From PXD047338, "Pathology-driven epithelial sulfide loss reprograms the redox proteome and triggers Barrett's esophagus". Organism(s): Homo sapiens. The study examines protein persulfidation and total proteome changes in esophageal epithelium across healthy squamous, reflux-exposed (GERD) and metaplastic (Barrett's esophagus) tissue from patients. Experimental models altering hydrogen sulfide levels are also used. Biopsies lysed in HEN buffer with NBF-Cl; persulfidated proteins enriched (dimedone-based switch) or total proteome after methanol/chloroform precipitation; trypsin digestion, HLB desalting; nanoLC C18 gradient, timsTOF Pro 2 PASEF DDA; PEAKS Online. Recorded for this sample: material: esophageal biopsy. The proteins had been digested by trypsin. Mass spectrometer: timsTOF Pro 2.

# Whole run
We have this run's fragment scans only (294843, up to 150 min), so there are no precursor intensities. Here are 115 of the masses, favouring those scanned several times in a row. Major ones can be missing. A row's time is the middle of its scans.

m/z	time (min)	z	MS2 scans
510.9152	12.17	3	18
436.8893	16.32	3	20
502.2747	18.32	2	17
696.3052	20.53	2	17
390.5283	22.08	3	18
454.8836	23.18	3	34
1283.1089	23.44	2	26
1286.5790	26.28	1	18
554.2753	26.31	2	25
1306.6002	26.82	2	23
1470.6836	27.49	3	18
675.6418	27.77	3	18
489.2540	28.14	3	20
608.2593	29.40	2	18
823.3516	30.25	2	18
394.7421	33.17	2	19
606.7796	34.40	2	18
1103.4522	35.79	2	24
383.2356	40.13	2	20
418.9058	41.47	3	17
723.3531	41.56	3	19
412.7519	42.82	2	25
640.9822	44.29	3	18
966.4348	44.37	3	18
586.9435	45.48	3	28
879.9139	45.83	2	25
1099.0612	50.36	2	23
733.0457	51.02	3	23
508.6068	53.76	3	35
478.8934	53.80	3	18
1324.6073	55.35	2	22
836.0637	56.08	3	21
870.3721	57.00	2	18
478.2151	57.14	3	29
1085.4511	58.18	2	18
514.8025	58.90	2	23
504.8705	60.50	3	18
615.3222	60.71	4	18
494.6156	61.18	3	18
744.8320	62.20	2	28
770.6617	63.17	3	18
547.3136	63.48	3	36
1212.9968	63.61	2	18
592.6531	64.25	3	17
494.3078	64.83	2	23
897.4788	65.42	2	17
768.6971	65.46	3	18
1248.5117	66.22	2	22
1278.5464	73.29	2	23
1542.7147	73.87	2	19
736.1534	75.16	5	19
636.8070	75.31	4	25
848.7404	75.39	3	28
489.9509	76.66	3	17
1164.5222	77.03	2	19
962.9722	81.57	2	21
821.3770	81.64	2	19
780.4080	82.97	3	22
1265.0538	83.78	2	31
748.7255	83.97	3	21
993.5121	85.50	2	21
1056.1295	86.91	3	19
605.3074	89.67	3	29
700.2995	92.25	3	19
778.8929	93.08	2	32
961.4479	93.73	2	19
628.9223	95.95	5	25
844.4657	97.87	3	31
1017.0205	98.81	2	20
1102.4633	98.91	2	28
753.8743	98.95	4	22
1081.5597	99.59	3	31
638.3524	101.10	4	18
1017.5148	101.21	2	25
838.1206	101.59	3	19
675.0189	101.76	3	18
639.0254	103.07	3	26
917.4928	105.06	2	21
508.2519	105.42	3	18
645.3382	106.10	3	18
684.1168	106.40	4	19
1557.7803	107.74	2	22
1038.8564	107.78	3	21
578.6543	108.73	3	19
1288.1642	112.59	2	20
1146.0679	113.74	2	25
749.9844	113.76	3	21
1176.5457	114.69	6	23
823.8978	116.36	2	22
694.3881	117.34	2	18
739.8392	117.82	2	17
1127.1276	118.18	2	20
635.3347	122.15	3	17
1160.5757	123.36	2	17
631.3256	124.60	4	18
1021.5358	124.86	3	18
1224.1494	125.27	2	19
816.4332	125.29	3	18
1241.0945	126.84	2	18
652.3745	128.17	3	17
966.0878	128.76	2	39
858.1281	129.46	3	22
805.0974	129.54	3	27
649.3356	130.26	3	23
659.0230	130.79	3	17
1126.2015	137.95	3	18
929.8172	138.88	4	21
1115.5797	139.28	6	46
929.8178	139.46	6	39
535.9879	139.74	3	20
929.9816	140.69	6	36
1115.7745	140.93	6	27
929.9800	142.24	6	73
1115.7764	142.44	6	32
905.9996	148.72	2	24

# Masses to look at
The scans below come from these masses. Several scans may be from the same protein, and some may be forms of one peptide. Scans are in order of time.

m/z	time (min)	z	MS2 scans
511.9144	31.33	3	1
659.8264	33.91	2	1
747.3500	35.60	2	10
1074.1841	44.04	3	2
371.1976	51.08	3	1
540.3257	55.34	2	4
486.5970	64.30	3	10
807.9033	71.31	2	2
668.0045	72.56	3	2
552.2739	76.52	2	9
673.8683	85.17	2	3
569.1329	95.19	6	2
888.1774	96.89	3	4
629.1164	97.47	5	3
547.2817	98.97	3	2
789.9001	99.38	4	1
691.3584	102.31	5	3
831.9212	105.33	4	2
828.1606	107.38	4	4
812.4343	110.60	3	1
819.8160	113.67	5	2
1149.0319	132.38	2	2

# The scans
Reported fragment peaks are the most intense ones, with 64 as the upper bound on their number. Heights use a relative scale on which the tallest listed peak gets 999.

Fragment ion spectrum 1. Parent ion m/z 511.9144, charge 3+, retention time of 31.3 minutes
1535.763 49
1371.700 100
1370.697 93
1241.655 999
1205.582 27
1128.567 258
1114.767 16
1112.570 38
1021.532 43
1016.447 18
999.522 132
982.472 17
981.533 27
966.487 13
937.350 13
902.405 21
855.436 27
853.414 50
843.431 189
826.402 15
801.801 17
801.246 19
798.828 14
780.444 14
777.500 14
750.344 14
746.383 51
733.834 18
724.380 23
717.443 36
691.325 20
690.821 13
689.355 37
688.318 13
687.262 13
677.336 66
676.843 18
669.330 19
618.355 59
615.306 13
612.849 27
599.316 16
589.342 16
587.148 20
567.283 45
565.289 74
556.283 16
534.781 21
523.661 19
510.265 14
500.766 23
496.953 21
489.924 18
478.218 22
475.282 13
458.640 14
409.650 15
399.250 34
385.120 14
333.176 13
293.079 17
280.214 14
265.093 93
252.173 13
Assignments:
- y6, 689.36
- y7, 746.38
- y8, 843.43
- y9, 999.52
- y10, 1128.57
- y11, 1241.66
- y12, 1370.70
- b2, 293.08
- b8, 902.41
- b9, 1016.45
- y5-NH3, 615.31
- y8-NH3, 826.40
- y9-H2O, 981.53
- y10-NH3^2, 556.28
- y12-H2O^2, 676.84
- y12-NH3^2, 677.34
- y12 iso1, 1371.70
Suggested sequence: M[+31.9898]ELERPGGNEITR (confidence 0.90)
From: Fibrinogen alpha chain (FGA, P02671)

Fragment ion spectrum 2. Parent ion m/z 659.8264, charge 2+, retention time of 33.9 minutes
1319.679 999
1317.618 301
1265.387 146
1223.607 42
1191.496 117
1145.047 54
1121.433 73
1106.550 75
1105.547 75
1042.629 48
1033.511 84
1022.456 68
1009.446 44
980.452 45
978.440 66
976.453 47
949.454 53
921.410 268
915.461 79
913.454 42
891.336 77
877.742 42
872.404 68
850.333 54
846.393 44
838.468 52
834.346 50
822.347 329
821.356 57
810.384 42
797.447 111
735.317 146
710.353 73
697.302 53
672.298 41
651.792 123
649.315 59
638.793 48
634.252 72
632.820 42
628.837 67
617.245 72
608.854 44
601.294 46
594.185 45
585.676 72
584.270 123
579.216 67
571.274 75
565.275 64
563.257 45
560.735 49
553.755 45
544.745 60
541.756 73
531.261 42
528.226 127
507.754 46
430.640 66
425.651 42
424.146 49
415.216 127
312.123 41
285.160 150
Assignments:
- y5, 563.26
- y7, 735.32
- y8, 822.35
- y9, 921.41
- y11, 1105.55
- b3, 285.16
- y11 iso1, 1106.55
Suggested sequence: NVALVSGDTEN[+0.9840]AK (confidence 0.90)
From: Extracellular matrix protein 1 (ECM1, Q16610)

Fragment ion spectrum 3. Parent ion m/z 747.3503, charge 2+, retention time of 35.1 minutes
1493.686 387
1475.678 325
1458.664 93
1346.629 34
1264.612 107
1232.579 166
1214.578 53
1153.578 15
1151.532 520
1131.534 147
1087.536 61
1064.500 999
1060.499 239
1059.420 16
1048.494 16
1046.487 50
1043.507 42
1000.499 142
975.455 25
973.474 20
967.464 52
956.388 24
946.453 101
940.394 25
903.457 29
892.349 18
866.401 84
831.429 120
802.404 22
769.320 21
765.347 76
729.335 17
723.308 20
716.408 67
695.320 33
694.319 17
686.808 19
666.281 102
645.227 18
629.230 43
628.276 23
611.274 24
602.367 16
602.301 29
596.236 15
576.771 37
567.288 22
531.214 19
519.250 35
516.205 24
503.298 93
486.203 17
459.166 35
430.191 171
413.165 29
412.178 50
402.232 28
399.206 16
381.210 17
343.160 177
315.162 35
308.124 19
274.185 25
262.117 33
Assignments: no assignments
Suggested sequence: no peptide assigned

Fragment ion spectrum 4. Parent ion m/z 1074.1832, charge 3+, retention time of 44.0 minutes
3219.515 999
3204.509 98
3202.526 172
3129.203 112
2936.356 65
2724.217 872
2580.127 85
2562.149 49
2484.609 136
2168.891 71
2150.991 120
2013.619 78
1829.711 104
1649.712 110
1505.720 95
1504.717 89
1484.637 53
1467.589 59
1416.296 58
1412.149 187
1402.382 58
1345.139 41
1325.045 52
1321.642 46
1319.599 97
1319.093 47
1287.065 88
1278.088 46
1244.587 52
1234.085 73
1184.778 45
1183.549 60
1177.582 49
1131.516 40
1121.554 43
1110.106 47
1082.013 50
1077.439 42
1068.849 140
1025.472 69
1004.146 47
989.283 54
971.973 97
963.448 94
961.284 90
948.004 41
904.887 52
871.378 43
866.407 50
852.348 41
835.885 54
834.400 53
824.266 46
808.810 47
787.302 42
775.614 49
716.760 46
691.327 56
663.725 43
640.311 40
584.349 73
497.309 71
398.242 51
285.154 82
Assignments:
- y12, 1177.58
- y21^2, 1025.47
- y26, 2580.13
- y27^2, 1319.09
- y28, 2724.22
- y29^2, 1412.15
- y30, 2936.36
- b3, 285.15
- b4, 398.24
- b5, 497.31
- b6, 584.35
- b20^2, 971.97
- y26-H2O, 2562.15
- b20-NH3^2, 963.45
- b27-H2O^2, 1278.09
- b28-H2O^2, 1321.64
- y27^2 iso1, 1319.60
Suggested sequence: NVALVSGDTENAKGQGEQGSTGGTNISSTSEPK (confidence 0.90)
From: Extracellular matrix protein 1 (ECM1, Q16610)

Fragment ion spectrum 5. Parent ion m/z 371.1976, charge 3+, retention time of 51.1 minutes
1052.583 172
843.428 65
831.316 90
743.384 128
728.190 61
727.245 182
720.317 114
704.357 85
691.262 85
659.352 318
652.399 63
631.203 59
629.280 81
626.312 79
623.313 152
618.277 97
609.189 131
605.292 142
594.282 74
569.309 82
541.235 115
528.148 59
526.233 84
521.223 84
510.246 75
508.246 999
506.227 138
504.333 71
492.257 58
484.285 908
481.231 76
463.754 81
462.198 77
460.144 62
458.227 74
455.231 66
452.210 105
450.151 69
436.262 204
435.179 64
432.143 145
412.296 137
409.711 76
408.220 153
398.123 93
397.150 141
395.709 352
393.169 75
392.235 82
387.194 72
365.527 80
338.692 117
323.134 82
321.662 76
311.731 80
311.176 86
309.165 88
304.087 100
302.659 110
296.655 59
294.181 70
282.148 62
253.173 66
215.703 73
Assignments:
- y2, 294.18
- y3, 408.22
- b4, 508.25
- b5, 605.29
- b6, 704.36
- b7^2, 409.71
- precursor-NH3^3, 365.53
Suggested sequence: LRVDPVNFK with an aluminium ion in place of three protons (+23.958 Da) (unlocalised) (confidence 0.85); alternatively something unlisted (confidence 0.15)
From: Hemoglobin subunit alpha (HBA1, P69905) (or a close relative)

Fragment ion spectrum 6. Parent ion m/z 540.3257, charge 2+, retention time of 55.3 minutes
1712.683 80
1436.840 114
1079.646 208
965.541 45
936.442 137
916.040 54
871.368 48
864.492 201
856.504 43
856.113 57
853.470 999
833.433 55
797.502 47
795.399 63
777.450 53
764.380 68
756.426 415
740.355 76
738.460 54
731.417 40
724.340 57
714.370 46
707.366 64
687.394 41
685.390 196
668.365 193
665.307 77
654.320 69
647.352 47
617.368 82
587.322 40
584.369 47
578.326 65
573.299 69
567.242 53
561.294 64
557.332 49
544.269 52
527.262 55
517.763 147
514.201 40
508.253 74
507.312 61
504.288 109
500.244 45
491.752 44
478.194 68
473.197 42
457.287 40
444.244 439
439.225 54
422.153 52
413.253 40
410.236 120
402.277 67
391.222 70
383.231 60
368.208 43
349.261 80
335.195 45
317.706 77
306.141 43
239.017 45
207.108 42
Assignments:
- y4, 444.24
- y5, 557.33
- y6, 685.39
- y7, 756.43
- y8, 853.47
- y6-NH3, 668.37
- precursor, 1079.65
- int(PAQLPA), 578.33
Suggested sequence: LLPAQLPAEK (confidence 0.99)
From: Extracellular matrix protein 1 (ECM1, Q16610)

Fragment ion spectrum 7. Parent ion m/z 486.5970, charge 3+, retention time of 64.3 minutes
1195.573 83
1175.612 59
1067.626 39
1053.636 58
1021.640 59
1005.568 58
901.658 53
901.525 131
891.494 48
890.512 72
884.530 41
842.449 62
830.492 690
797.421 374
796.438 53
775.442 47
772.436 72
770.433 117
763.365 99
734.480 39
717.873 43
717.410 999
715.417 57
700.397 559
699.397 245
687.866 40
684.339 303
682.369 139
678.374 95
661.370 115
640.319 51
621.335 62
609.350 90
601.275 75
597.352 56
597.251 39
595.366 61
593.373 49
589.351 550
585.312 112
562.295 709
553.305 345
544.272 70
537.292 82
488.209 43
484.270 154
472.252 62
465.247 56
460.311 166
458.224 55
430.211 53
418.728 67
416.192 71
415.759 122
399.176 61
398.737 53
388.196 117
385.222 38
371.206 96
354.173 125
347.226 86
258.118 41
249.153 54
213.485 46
Assignments:
- y4, 465.25
- y5, 562.30
- y6, 661.37
- b4, 472.25
- b6, 684.34
- b7, 797.42
Suggested sequence: M[+15.9949]KPVPDLVPGNFK (confidence 0.90)
From: Fibrinogen alpha chain (FGA, P02671)
Probable co-eluting peptide: AALQELLSK, 2+, precursor 486.79. Ions: y3 347.23, y4 460.31, y5 589.35, y6 717.41, y7 830.49

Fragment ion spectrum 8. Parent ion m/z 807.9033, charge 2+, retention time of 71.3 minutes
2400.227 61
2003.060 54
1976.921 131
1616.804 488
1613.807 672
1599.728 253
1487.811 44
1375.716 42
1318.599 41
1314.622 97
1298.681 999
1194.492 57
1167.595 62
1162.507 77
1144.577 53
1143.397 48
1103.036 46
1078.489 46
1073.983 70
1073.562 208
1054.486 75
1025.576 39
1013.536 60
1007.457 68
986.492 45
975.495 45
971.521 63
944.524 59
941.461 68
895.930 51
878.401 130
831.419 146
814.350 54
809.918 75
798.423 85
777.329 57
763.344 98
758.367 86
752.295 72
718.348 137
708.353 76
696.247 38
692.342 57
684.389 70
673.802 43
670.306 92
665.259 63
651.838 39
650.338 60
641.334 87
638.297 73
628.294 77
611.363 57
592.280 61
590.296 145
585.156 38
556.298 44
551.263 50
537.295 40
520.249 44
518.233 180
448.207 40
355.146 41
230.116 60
Assignments:
- y4, 448.21
- y6, 590.30
- y7, 718.35
- y8, 831.42
- y9, 944.52
- y10, 1073.56
- y11, 1144.58
- y13, 1298.68
- b3, 230.12
- b13, 1167.60
- y13-NH3^2, 641.33
Suggested sequence: TAGSPGAELLQAASGER (confidence 0.99)
From: Probable E3 ubiquitin-protein ligase HERC6 (HERC6, Q8IVU3)

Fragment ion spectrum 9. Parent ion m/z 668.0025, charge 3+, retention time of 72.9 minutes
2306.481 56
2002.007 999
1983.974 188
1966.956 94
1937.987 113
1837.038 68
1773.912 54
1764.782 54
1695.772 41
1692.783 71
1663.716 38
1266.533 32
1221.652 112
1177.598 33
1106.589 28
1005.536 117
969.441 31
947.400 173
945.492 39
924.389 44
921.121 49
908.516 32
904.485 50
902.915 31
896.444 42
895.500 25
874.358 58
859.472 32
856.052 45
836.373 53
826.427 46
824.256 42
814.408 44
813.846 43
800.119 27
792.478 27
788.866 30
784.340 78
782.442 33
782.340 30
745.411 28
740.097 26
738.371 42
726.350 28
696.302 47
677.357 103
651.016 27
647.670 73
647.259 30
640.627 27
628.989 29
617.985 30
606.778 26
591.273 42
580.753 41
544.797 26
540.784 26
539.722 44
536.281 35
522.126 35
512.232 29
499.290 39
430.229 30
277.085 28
Assignments:
- y5, 677.36
- y7, 904.49
- y8, 1005.54
- y9, 1106.59
- y15, 1773.91
- b6, 696.30
- b11^2, 606.78
- y9-H2O^2, 544.80
- y14-H2O^2, 814.41
Suggested sequence: NNKDSHSLTTNIM[+15.9949]EILR (confidence 0.90)
From: Fibrinogen alpha chain (FGA, P02671)

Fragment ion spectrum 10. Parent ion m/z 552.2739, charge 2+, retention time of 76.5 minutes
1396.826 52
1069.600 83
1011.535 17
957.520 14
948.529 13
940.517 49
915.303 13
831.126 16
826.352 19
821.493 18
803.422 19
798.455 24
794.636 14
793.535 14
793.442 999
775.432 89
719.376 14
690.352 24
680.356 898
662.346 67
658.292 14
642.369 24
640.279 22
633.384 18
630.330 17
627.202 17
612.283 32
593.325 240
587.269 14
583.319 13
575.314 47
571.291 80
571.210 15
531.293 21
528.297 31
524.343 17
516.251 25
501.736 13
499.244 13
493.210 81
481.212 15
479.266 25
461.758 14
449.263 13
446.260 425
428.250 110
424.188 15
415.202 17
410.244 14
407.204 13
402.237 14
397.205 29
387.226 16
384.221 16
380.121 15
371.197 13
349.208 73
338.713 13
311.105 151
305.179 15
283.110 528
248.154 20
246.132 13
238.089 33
Assignments:
- y3, 349.21
- y4, 446.26
- y5, 593.33
- y6, 680.36
- y7, 793.44
- y8, 940.52
- b2, 311.11
- b3, 424.19
- b5, 658.29
- y4-H2O, 428.25
- y5-H2O, 575.31
- y6-H2O, 662.35
- y7-H2O, 775.43
- y8-H2O^2, 461.76
- b4-H2O, 493.21
- b5-H2O, 640.28
- a2, 283.11
Suggested sequence: M[+31.9898]FLSFPTTK (confidence 0.90)
From: Hemoglobin subunit alpha (HBA1, P69905) (or a close relative)

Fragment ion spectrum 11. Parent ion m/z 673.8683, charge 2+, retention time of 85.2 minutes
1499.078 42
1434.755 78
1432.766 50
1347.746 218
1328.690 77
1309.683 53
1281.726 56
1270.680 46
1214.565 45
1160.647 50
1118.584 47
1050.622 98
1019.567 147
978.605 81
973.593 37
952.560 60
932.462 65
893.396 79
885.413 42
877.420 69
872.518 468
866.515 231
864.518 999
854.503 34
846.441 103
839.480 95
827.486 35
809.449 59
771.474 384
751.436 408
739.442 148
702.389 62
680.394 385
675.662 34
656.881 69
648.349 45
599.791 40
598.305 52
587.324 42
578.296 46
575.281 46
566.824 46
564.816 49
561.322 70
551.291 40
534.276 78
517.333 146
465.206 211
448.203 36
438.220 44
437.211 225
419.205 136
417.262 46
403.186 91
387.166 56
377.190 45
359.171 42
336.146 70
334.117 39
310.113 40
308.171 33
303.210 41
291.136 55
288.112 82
Assignments:
- y7, 771.47
- y8, 872.52
- y9, 1019.57
- y10^2, 566.82
- y8-H2O, 854.50
Suggested sequence: VDLM[+15.9949]TGALILER (confidence 0.90)
From: Protocadherin Fat 2 (FAT2, Q9NYQ8)

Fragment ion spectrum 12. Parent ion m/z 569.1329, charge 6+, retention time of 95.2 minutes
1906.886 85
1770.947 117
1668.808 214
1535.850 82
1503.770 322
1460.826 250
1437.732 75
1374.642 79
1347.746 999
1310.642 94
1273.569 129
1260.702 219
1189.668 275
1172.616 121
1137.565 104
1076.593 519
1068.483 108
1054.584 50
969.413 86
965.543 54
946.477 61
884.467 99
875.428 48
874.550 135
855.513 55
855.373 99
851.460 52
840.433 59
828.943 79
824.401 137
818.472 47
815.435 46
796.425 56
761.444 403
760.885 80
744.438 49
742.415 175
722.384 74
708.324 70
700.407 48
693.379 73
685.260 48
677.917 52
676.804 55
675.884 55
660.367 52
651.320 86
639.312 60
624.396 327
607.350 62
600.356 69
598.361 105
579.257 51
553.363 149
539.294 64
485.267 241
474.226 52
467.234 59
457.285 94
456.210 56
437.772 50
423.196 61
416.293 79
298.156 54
Assignments:
- y3, 416.29
- y4, 553.36
- y5, 624.40
- y6, 761.44
- y7, 874.55
- y7^2, 437.77
- y9, 1076.59
- y10, 1189.67
- y11, 1260.70
- y12, 1347.75
- y13, 1460.83
- b5, 485.27
- b6, 598.36
- b9, 884.47
- b11, 1054.58
- b15^2, 760.89
- y6-NH3, 744.44
- b8-NH3, 796.43
- b10-H2O, 965.54
- b15-NH3, 1503.77
- int(AHVD), 423.20
Suggested sequence: KVADALTNAVAHVDDM[+15.9949]PNALSALSDLHAHKLR (confidence 0.90)
From: Hemoglobin subunit alpha (HBA1, P69905) (or a close relative)

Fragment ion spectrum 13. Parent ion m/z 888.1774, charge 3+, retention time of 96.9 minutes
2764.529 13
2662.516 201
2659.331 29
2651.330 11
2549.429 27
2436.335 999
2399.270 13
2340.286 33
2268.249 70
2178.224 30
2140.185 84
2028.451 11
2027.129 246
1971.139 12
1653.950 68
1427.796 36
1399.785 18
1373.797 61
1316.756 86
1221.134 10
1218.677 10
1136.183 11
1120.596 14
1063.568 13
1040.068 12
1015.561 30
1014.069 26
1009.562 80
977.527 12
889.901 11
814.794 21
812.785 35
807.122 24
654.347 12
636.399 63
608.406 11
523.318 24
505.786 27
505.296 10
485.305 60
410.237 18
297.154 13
Against scan 6, the neutral mass is about 1582.87 Da heavier. Moved by the same mass: that scan's y4 to 2027.13 (y19 here), y5 to 2140.19 (y20 here), y6 to 2268.25 (y21 here), y8 to 2436.34 (y23 here).
Assignments:
- y4, 485.31
- y9, 1009.56
- y9^2, 505.30
- y12, 1316.76
- y13, 1373.80
- y19, 2027.13
- y19^2, 1014.07
- y20, 2140.19
- y21, 2268.25
- y23, 2436.34
- y23^2, 1218.68
- y23^3, 812.79
- y24, 2549.43
- b5, 523.32
- b6, 636.40
- b16, 1653.95
- b20^2, 1040.07
- b21, 2178.22
- a6, 608.41
- precursor, 2662.52
- int(PAQ), 297.15
- int(LPAQ), 410.24
- int(PAEKEV), 654.35
Suggested sequence: LLPAQLPAEKEVGPPLPQEAVPLQK (confidence 0.90)
From: Extracellular matrix protein 1 (ECM1, Q16610)

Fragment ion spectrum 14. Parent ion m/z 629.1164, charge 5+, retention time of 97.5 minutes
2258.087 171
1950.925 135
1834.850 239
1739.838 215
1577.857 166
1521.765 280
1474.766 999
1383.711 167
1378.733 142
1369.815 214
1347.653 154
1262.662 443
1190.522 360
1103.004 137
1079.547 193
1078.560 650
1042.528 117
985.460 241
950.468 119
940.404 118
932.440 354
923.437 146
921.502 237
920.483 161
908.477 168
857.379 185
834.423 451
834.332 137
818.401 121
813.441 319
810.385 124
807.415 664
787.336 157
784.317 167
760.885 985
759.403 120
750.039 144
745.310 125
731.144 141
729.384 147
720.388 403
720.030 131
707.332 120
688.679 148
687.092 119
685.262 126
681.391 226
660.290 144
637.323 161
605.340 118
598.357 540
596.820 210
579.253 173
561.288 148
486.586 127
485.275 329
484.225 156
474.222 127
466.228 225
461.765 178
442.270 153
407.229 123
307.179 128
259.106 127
Relative to scan 12, the neutral mass is about 268.21 Da lighter. Recurring here: that scan's b5, b6 and b15^2.
Assignments:
- y5, 605.34
- y6, 720.39
- y7, 807.42
- y8, 920.48
- y10, 1078.56
- y12, 1262.66
- y14, 1474.77
- y21, 2258.09
- b5, 485.28
- b6, 598.36
- b8, 813.44
- b8^2, 407.23
- b15^2, 760.89
- b16^2, 834.42
- b19, 1950.93
- b20^3, 688.68
- y14-NH3^2, 729.38
- y17-NH3, 1834.85
- b7-H2O, 681.39
Suggested sequence: KVADALTNAVAHVDDM[+15.9949]PN[+0.9840]ALSALSDLHAHK (confidence 0.70); alternatively something unlisted (confidence 0.30)
From: Hemoglobin subunit alpha (HBA1, P69905) (or a close relative), if the peptide is right

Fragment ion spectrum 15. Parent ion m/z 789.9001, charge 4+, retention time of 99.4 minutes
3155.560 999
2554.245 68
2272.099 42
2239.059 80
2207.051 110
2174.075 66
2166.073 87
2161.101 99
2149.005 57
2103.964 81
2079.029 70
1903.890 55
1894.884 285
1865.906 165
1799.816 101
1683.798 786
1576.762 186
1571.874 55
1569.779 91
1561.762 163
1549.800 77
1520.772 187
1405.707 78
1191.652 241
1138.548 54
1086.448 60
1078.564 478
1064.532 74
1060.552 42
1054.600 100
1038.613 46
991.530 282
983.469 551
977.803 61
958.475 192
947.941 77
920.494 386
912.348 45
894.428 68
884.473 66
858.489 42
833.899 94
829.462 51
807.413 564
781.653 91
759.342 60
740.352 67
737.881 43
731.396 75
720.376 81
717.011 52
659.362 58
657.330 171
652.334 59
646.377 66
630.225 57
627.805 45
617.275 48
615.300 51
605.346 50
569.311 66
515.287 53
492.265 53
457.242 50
Assignments:
- y4, 492.27
- y5, 605.35
- y6, 720.38
- y7, 807.41
- y8, 920.49
- y9, 991.53
- y10, 1078.56
- b9, 884.47
- b11, 1054.60
- b12, 1191.65
- b15, 1520.77
- b16, 1683.80
- b18, 1894.88
- b18^2, 947.94
- b19^2, 983.47
- b20, 2079.03
- b21, 2166.07
- b28^3, 958.48
- y10-H2O, 1060.55
- b16-NH3^2, 833.90
- b21-NH3, 2149.01
Suggested sequence: KVADALTNAVAHVDDM[+31.9898]PNALSALSDLHAHK (confidence 0.85); alternatively something unlisted (confidence 0.15)
From: Hemoglobin subunit alpha (HBA1, P69905) (or a close relative)

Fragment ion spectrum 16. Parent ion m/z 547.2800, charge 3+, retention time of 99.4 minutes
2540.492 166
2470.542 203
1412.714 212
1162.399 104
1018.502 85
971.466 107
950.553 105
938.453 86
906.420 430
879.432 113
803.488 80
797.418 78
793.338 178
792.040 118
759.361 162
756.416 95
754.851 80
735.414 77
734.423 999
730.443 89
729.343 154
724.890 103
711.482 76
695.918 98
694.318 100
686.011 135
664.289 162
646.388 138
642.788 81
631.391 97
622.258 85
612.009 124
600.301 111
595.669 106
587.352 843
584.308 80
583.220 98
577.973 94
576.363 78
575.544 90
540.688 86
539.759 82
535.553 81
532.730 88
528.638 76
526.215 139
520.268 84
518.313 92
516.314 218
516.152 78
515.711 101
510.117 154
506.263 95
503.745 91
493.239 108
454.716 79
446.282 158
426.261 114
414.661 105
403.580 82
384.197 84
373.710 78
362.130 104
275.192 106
Assignments:
- y4, 516.31
- y5, 587.35
- y6, 734.42
- b6, 664.29
- b7, 793.34
- b8, 906.42
- b6-CH4SO, 600.30
- b7-CH4SO, 729.34
Suggested sequence: SKSM[+15.9949]VDELFAEIVR (confidence 0.90)
From: Ras-related protein Rap-2c (RAP2C, Q9Y3L5)

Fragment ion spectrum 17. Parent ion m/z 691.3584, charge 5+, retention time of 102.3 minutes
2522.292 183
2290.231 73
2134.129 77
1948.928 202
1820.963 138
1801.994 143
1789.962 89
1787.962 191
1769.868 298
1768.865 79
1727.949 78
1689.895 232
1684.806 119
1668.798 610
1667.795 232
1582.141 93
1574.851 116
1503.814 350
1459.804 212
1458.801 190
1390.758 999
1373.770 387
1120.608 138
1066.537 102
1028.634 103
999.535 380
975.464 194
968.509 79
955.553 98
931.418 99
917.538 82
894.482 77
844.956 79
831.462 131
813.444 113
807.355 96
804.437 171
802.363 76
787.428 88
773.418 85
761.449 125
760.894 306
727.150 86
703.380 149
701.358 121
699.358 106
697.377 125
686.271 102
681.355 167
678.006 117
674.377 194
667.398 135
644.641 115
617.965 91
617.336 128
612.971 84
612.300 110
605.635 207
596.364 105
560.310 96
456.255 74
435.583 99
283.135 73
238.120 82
Assignments:
- y4, 596.36
- y5, 667.40
- y7, 917.54
- y9^2, 560.31
- y12, 1390.76
- y13, 1503.81
- y14, 1574.85
- y15^2, 844.96
- b8, 813.44
- b14^2, 703.38
- b15^2, 760.89
- b16, 1667.80
- b19^2, 975.46
- y6-NH3, 787.43
- b21-H2O^2, 1066.54
Suggested sequence: KVADALTNAVAHVDDM[+15.9949]PNALSALSDLHAHK[+43.0058]LR (confidence 0.35); alternatively something unlisted (confidence 0.65)
From: Hemoglobin subunit alpha (HBA1, P69905) (or a close relative), if the peptide is right

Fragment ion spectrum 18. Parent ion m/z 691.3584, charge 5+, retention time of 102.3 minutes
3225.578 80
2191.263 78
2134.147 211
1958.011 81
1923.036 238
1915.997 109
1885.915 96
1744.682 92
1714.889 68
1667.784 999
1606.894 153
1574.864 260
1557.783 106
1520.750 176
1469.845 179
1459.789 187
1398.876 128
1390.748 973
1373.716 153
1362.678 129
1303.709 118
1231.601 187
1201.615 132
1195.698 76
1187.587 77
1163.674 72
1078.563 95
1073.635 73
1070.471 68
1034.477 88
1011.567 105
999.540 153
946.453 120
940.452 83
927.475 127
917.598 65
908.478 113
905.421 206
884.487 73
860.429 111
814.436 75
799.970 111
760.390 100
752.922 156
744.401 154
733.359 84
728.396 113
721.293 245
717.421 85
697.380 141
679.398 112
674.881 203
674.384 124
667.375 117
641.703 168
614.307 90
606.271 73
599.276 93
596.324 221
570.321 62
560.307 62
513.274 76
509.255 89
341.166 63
Assignments:
- y9^2, 560.31
- y11, 1303.71
- y12, 1390.75
- y14, 1574.86
- y30, 3225.58
- b9, 884.49
- b12^2, 596.32
- b15, 1520.75
- b16, 1667.78
- y12-NH3, 1373.72
- y17-NH3, 1916.00
- b19-CH4SO, 1885.92
Suggested sequence: KVADALTNAVAHVDDM[+15.9949]PNALSALSDLHAHK[+43.0058]LR (confidence 0.30); alternatively something unlisted (confidence 0.70)
From: Hemoglobin subunit alpha (HBA1, P69905) (or a close relative), if the peptide is right

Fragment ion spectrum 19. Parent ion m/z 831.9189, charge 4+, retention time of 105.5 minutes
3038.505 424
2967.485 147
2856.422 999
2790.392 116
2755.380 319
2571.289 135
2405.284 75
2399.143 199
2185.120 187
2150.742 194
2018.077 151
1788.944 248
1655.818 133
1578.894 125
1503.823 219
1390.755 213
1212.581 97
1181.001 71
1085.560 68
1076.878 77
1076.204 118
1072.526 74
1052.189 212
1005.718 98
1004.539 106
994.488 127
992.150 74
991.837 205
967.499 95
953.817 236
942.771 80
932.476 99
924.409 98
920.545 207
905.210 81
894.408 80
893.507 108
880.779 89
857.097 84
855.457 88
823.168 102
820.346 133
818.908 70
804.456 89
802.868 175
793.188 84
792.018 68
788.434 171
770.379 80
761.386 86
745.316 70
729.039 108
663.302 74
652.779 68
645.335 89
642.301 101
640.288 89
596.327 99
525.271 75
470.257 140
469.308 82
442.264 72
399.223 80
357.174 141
Assignments:
- y6, 804.46
- y12, 1390.76
- y13, 1503.82
- y21, 2399.14
- y23^3, 857.10
- y24^3, 880.78
- y29^3, 1052.19
- b4, 357.17
- b5, 470.26
- b9, 855.46
- a5, 442.26
Suggested sequence: VADALTNAVAHVDDM[+15.9949]PNALSALSDLHAHK[+43.0058]LR (confidence 0.30); alternatively something unlisted (confidence 0.70)
From: Hemoglobin subunit alpha (HBA1, P69905) (or a close relative), if the peptide is right

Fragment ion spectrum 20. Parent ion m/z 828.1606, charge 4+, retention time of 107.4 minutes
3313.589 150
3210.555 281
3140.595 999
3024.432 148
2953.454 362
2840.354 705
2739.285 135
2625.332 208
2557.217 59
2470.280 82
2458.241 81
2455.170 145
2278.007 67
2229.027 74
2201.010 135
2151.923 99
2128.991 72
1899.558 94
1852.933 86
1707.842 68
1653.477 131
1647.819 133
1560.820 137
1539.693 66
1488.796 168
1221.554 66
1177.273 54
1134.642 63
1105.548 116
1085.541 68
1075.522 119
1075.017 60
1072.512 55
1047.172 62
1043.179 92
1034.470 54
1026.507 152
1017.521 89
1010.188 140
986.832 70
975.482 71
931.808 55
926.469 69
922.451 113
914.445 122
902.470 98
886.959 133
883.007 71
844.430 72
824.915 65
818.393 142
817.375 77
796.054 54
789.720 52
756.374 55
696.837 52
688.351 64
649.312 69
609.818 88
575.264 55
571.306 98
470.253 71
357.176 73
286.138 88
Assignments:
- y13, 1488.80
- y22, 2455.17
- y24, 2625.33
- y25, 2739.29
- y26, 2840.35
- y27, 2953.45
- y29^3, 1047.17
- y30, 3210.56
- b3, 286.14
- b4, 357.18
- b5, 470.25
- b6, 571.31
- b8, 756.37
- b10, 926.47
- b14^2, 696.84
- b15, 1539.69
Suggested sequence: VADALTNAVAHVDDM[+15.9949]PNALSALSDLHAHK[+27.9949]LR (confidence 0.25); alternatively VADALTNAVAHVDDM[+15.9949]PNALS[+27.9949]ALSDLHAHKLR (confidence 0.05); alternatively VADALTNAVAHVDDM[+15.9949]PNALSALS[+27.9949]DLHAHKLR (confidence 0.05); alternatively something unlisted (confidence 0.65)
From: Hemoglobin subunit alpha (HBA1, P69905) (or a close relative), if the peptide is right

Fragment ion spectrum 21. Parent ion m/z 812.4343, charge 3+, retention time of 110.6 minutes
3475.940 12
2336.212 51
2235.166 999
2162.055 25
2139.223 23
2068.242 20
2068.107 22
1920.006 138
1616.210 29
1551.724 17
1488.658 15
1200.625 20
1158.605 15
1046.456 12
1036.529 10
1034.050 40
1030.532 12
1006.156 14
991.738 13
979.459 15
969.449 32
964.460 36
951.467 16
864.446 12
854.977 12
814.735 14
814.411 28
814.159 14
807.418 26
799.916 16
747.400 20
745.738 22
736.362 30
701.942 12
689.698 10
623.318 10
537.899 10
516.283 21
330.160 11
Assignments:
- y9, 964.46
- y15^2, 854.98
- y17, 1920.01
- y18^2, 1034.05
- y20, 2235.17
- y21, 2336.21
- b5, 516.28
- b19-NH3, 2068.11
Suggested sequence: VTPAFPNLQYVLKPSSENVGFK (confidence 0.90)
From: Protocadherin Fat 2 (FAT2, Q9NYQ8)

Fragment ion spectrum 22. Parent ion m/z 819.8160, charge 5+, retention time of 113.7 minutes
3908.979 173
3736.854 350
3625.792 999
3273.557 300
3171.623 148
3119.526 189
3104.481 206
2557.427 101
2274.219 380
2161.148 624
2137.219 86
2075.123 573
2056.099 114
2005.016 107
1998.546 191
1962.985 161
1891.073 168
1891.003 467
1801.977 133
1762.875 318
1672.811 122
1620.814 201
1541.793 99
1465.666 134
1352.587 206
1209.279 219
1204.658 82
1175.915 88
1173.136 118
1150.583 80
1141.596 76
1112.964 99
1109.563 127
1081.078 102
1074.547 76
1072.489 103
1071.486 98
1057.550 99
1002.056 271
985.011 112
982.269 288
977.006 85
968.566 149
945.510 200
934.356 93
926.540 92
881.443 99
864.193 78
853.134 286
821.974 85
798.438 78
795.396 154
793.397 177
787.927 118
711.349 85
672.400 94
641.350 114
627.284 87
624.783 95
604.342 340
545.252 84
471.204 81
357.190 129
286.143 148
Assignments:
- y5, 604.34
- y13^2, 787.93
- y16^2, 945.51
- y17^2, 1002.06
- y19, 2161.15
- y19^2, 1081.08
- y20, 2274.22
- y21^2, 1173.14
- y29^2, 1620.81
- y32^2, 1762.88
- y33, 3625.79
- y33^3, 1209.28
- y36^2, 1962.99
- y37^2, 1998.55
- b3, 286.14
- y18-H2O, 2056.10
Suggested sequence: VADALTNAVAHVDDM[+15.9949]PNALSALSDLHAHKLR[+14.0157]VDPVNFK (confidence 0.10); alternatively VADALTNAVAHVDDM[+15.9949]PNALSALSDLHAHKLRVD[+14.0157]PVNFK (confidence 0.10); alternatively VADALTNAVAHVDDM[+15.9949]PNALSALSDLHAHK[+14.0157]LRVDPVNFK (confidence 0.10); alternatively something unlisted (confidence 0.70)
From: Hemoglobin subunit alpha (HBA1, P69905) (or a close relative), if the peptide is right

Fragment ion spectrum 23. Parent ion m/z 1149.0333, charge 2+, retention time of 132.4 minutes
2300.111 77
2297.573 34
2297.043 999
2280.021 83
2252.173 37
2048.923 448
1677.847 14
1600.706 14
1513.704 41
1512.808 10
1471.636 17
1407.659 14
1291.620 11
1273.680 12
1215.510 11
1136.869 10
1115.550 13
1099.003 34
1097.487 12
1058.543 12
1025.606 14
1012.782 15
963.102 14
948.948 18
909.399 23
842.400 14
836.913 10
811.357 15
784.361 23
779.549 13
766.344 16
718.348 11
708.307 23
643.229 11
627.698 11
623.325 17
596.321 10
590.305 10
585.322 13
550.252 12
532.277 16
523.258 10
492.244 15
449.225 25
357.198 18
Assignments:
- y4, 492.24
- y6, 708.31
- y13, 1513.70
- y14, 1600.71
- y18, 2048.92
- b7, 784.36
- b7-H2O, 766.34
- precursor, 2297.04
Suggested sequence: TFPGFFSP[+15.9949]M[+15.9949]LGEFVSETESR (confidence 0.35); alternatively something unlisted (confidence 0.65)
From: Fibrinogen alpha chain (FGA, P02671), if the peptide is right

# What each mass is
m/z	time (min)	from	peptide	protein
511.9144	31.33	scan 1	M[+31.9898]ELERPGGNEITR	FGA
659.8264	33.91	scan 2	NVALVSGDTEN[+0.9840]AK	ECM1
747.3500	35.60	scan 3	unlabelled	-
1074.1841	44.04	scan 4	NVALVSGDTENAKGQGEQGSTGGTNISSTSEPK	ECM1
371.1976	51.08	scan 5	LRVDPVNFK, carrying an aluminium ion in place of three protons (+23.958 Da) at an undetermined site	HBA1 (or a close relative)
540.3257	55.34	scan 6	LLPAQLPAEK	ECM1
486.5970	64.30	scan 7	M[+15.9949]KPVPDLVPGNFK	FGA
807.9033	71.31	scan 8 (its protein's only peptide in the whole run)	TAGSPGAELLQAASGER	HERC6 (rests on one peptide)
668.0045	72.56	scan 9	NNKDSHSLTTNIM[+15.9949]EILR	FGA
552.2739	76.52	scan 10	M[+31.9898]FLSFPTTK	HBA1 (or a close relative)
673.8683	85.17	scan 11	VDLM[+15.9949]TGALILER	FAT2
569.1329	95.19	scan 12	KVADALTNAVAHVDDM[+15.9949]PNALSALSDLHAHKLR	HBA1 (or a close relative)
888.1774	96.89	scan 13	LLPAQLPAEKEVGPPLPQEAVPLQK	ECM1
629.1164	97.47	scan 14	KVADALTNAVAHVDDM[+15.9949]PN[+0.9840]ALSALSDLHAHK (uncertain)	HBA1 (or a close relative), if the peptide is right
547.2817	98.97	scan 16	SKSM[+15.9949]VDELFAEIVR	RAP2C
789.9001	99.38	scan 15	KVADALTNAVAHVDDM[+31.9898]PNALSALSDLHAHK	HBA1 (or a close relative)
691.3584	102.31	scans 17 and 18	KVADALTNAVAHVDDM[+15.9949]PNALSALSDLHAHK[+43.0058]LR (only a guess)	HBA1 (or a close relative), if the peptide is right
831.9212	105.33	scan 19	VADALTNAVAHVDDM[+15.9949]PNALSALSDLHAHK[+43.0058]LR (only a guess)	HBA1 (or a close relative), if the peptide is right
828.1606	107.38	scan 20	VADALTNAVAHVDDM[+15.9949]PNALSALSDLHAHK[+27.9949]LR (only a guess)	HBA1 (or a close relative), if the peptide is right
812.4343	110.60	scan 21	VTPAFPNLQYVLKPSSENVGFK	FAT2
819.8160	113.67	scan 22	VADALTNAVAHVDDM[+15.9949]PNALSALSDLHAHKLR[+14.0157]VDPVNFK (only a guess)	HBA1 (or a close relative), if the peptide is right
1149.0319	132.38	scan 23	TFPGFFSP[+15.9949]M[+15.9949]LGEFVSETESR (only a guess)	FGA, if the peptide is right

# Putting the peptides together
- Scans 1, 7 and 9: 3 peptides of Fibrinogen alpha chain (FGA, P02671). These scans cover residues 98-114, 226-238 and 259-271 of its 866 residues. Scan 23 may belong here too.
- Scans 2, 4, 6 and 13: 4 peptides of Extracellular matrix protein 1 (ECM1, Q16610). These scans cover residues 91-115 and 506-538 of its 540 residues.
- Scans 5, 10, 12 and 15: 4 peptides of Hemoglobin subunit alpha (HBA1, P69905). These scans cover residues 33-41 and 62-100 of its 142 residues. 1 of the peptides could also come from a close relative. Scans 14, 17, 18, 19, 20 and 22 may belong here too.
- Scans 11 and 21: 2 peptides of Protocadherin Fat 2 (FAT2, Q9NYQ8). These scans cover residues 386-407 and 974-985 of its 4349 residues.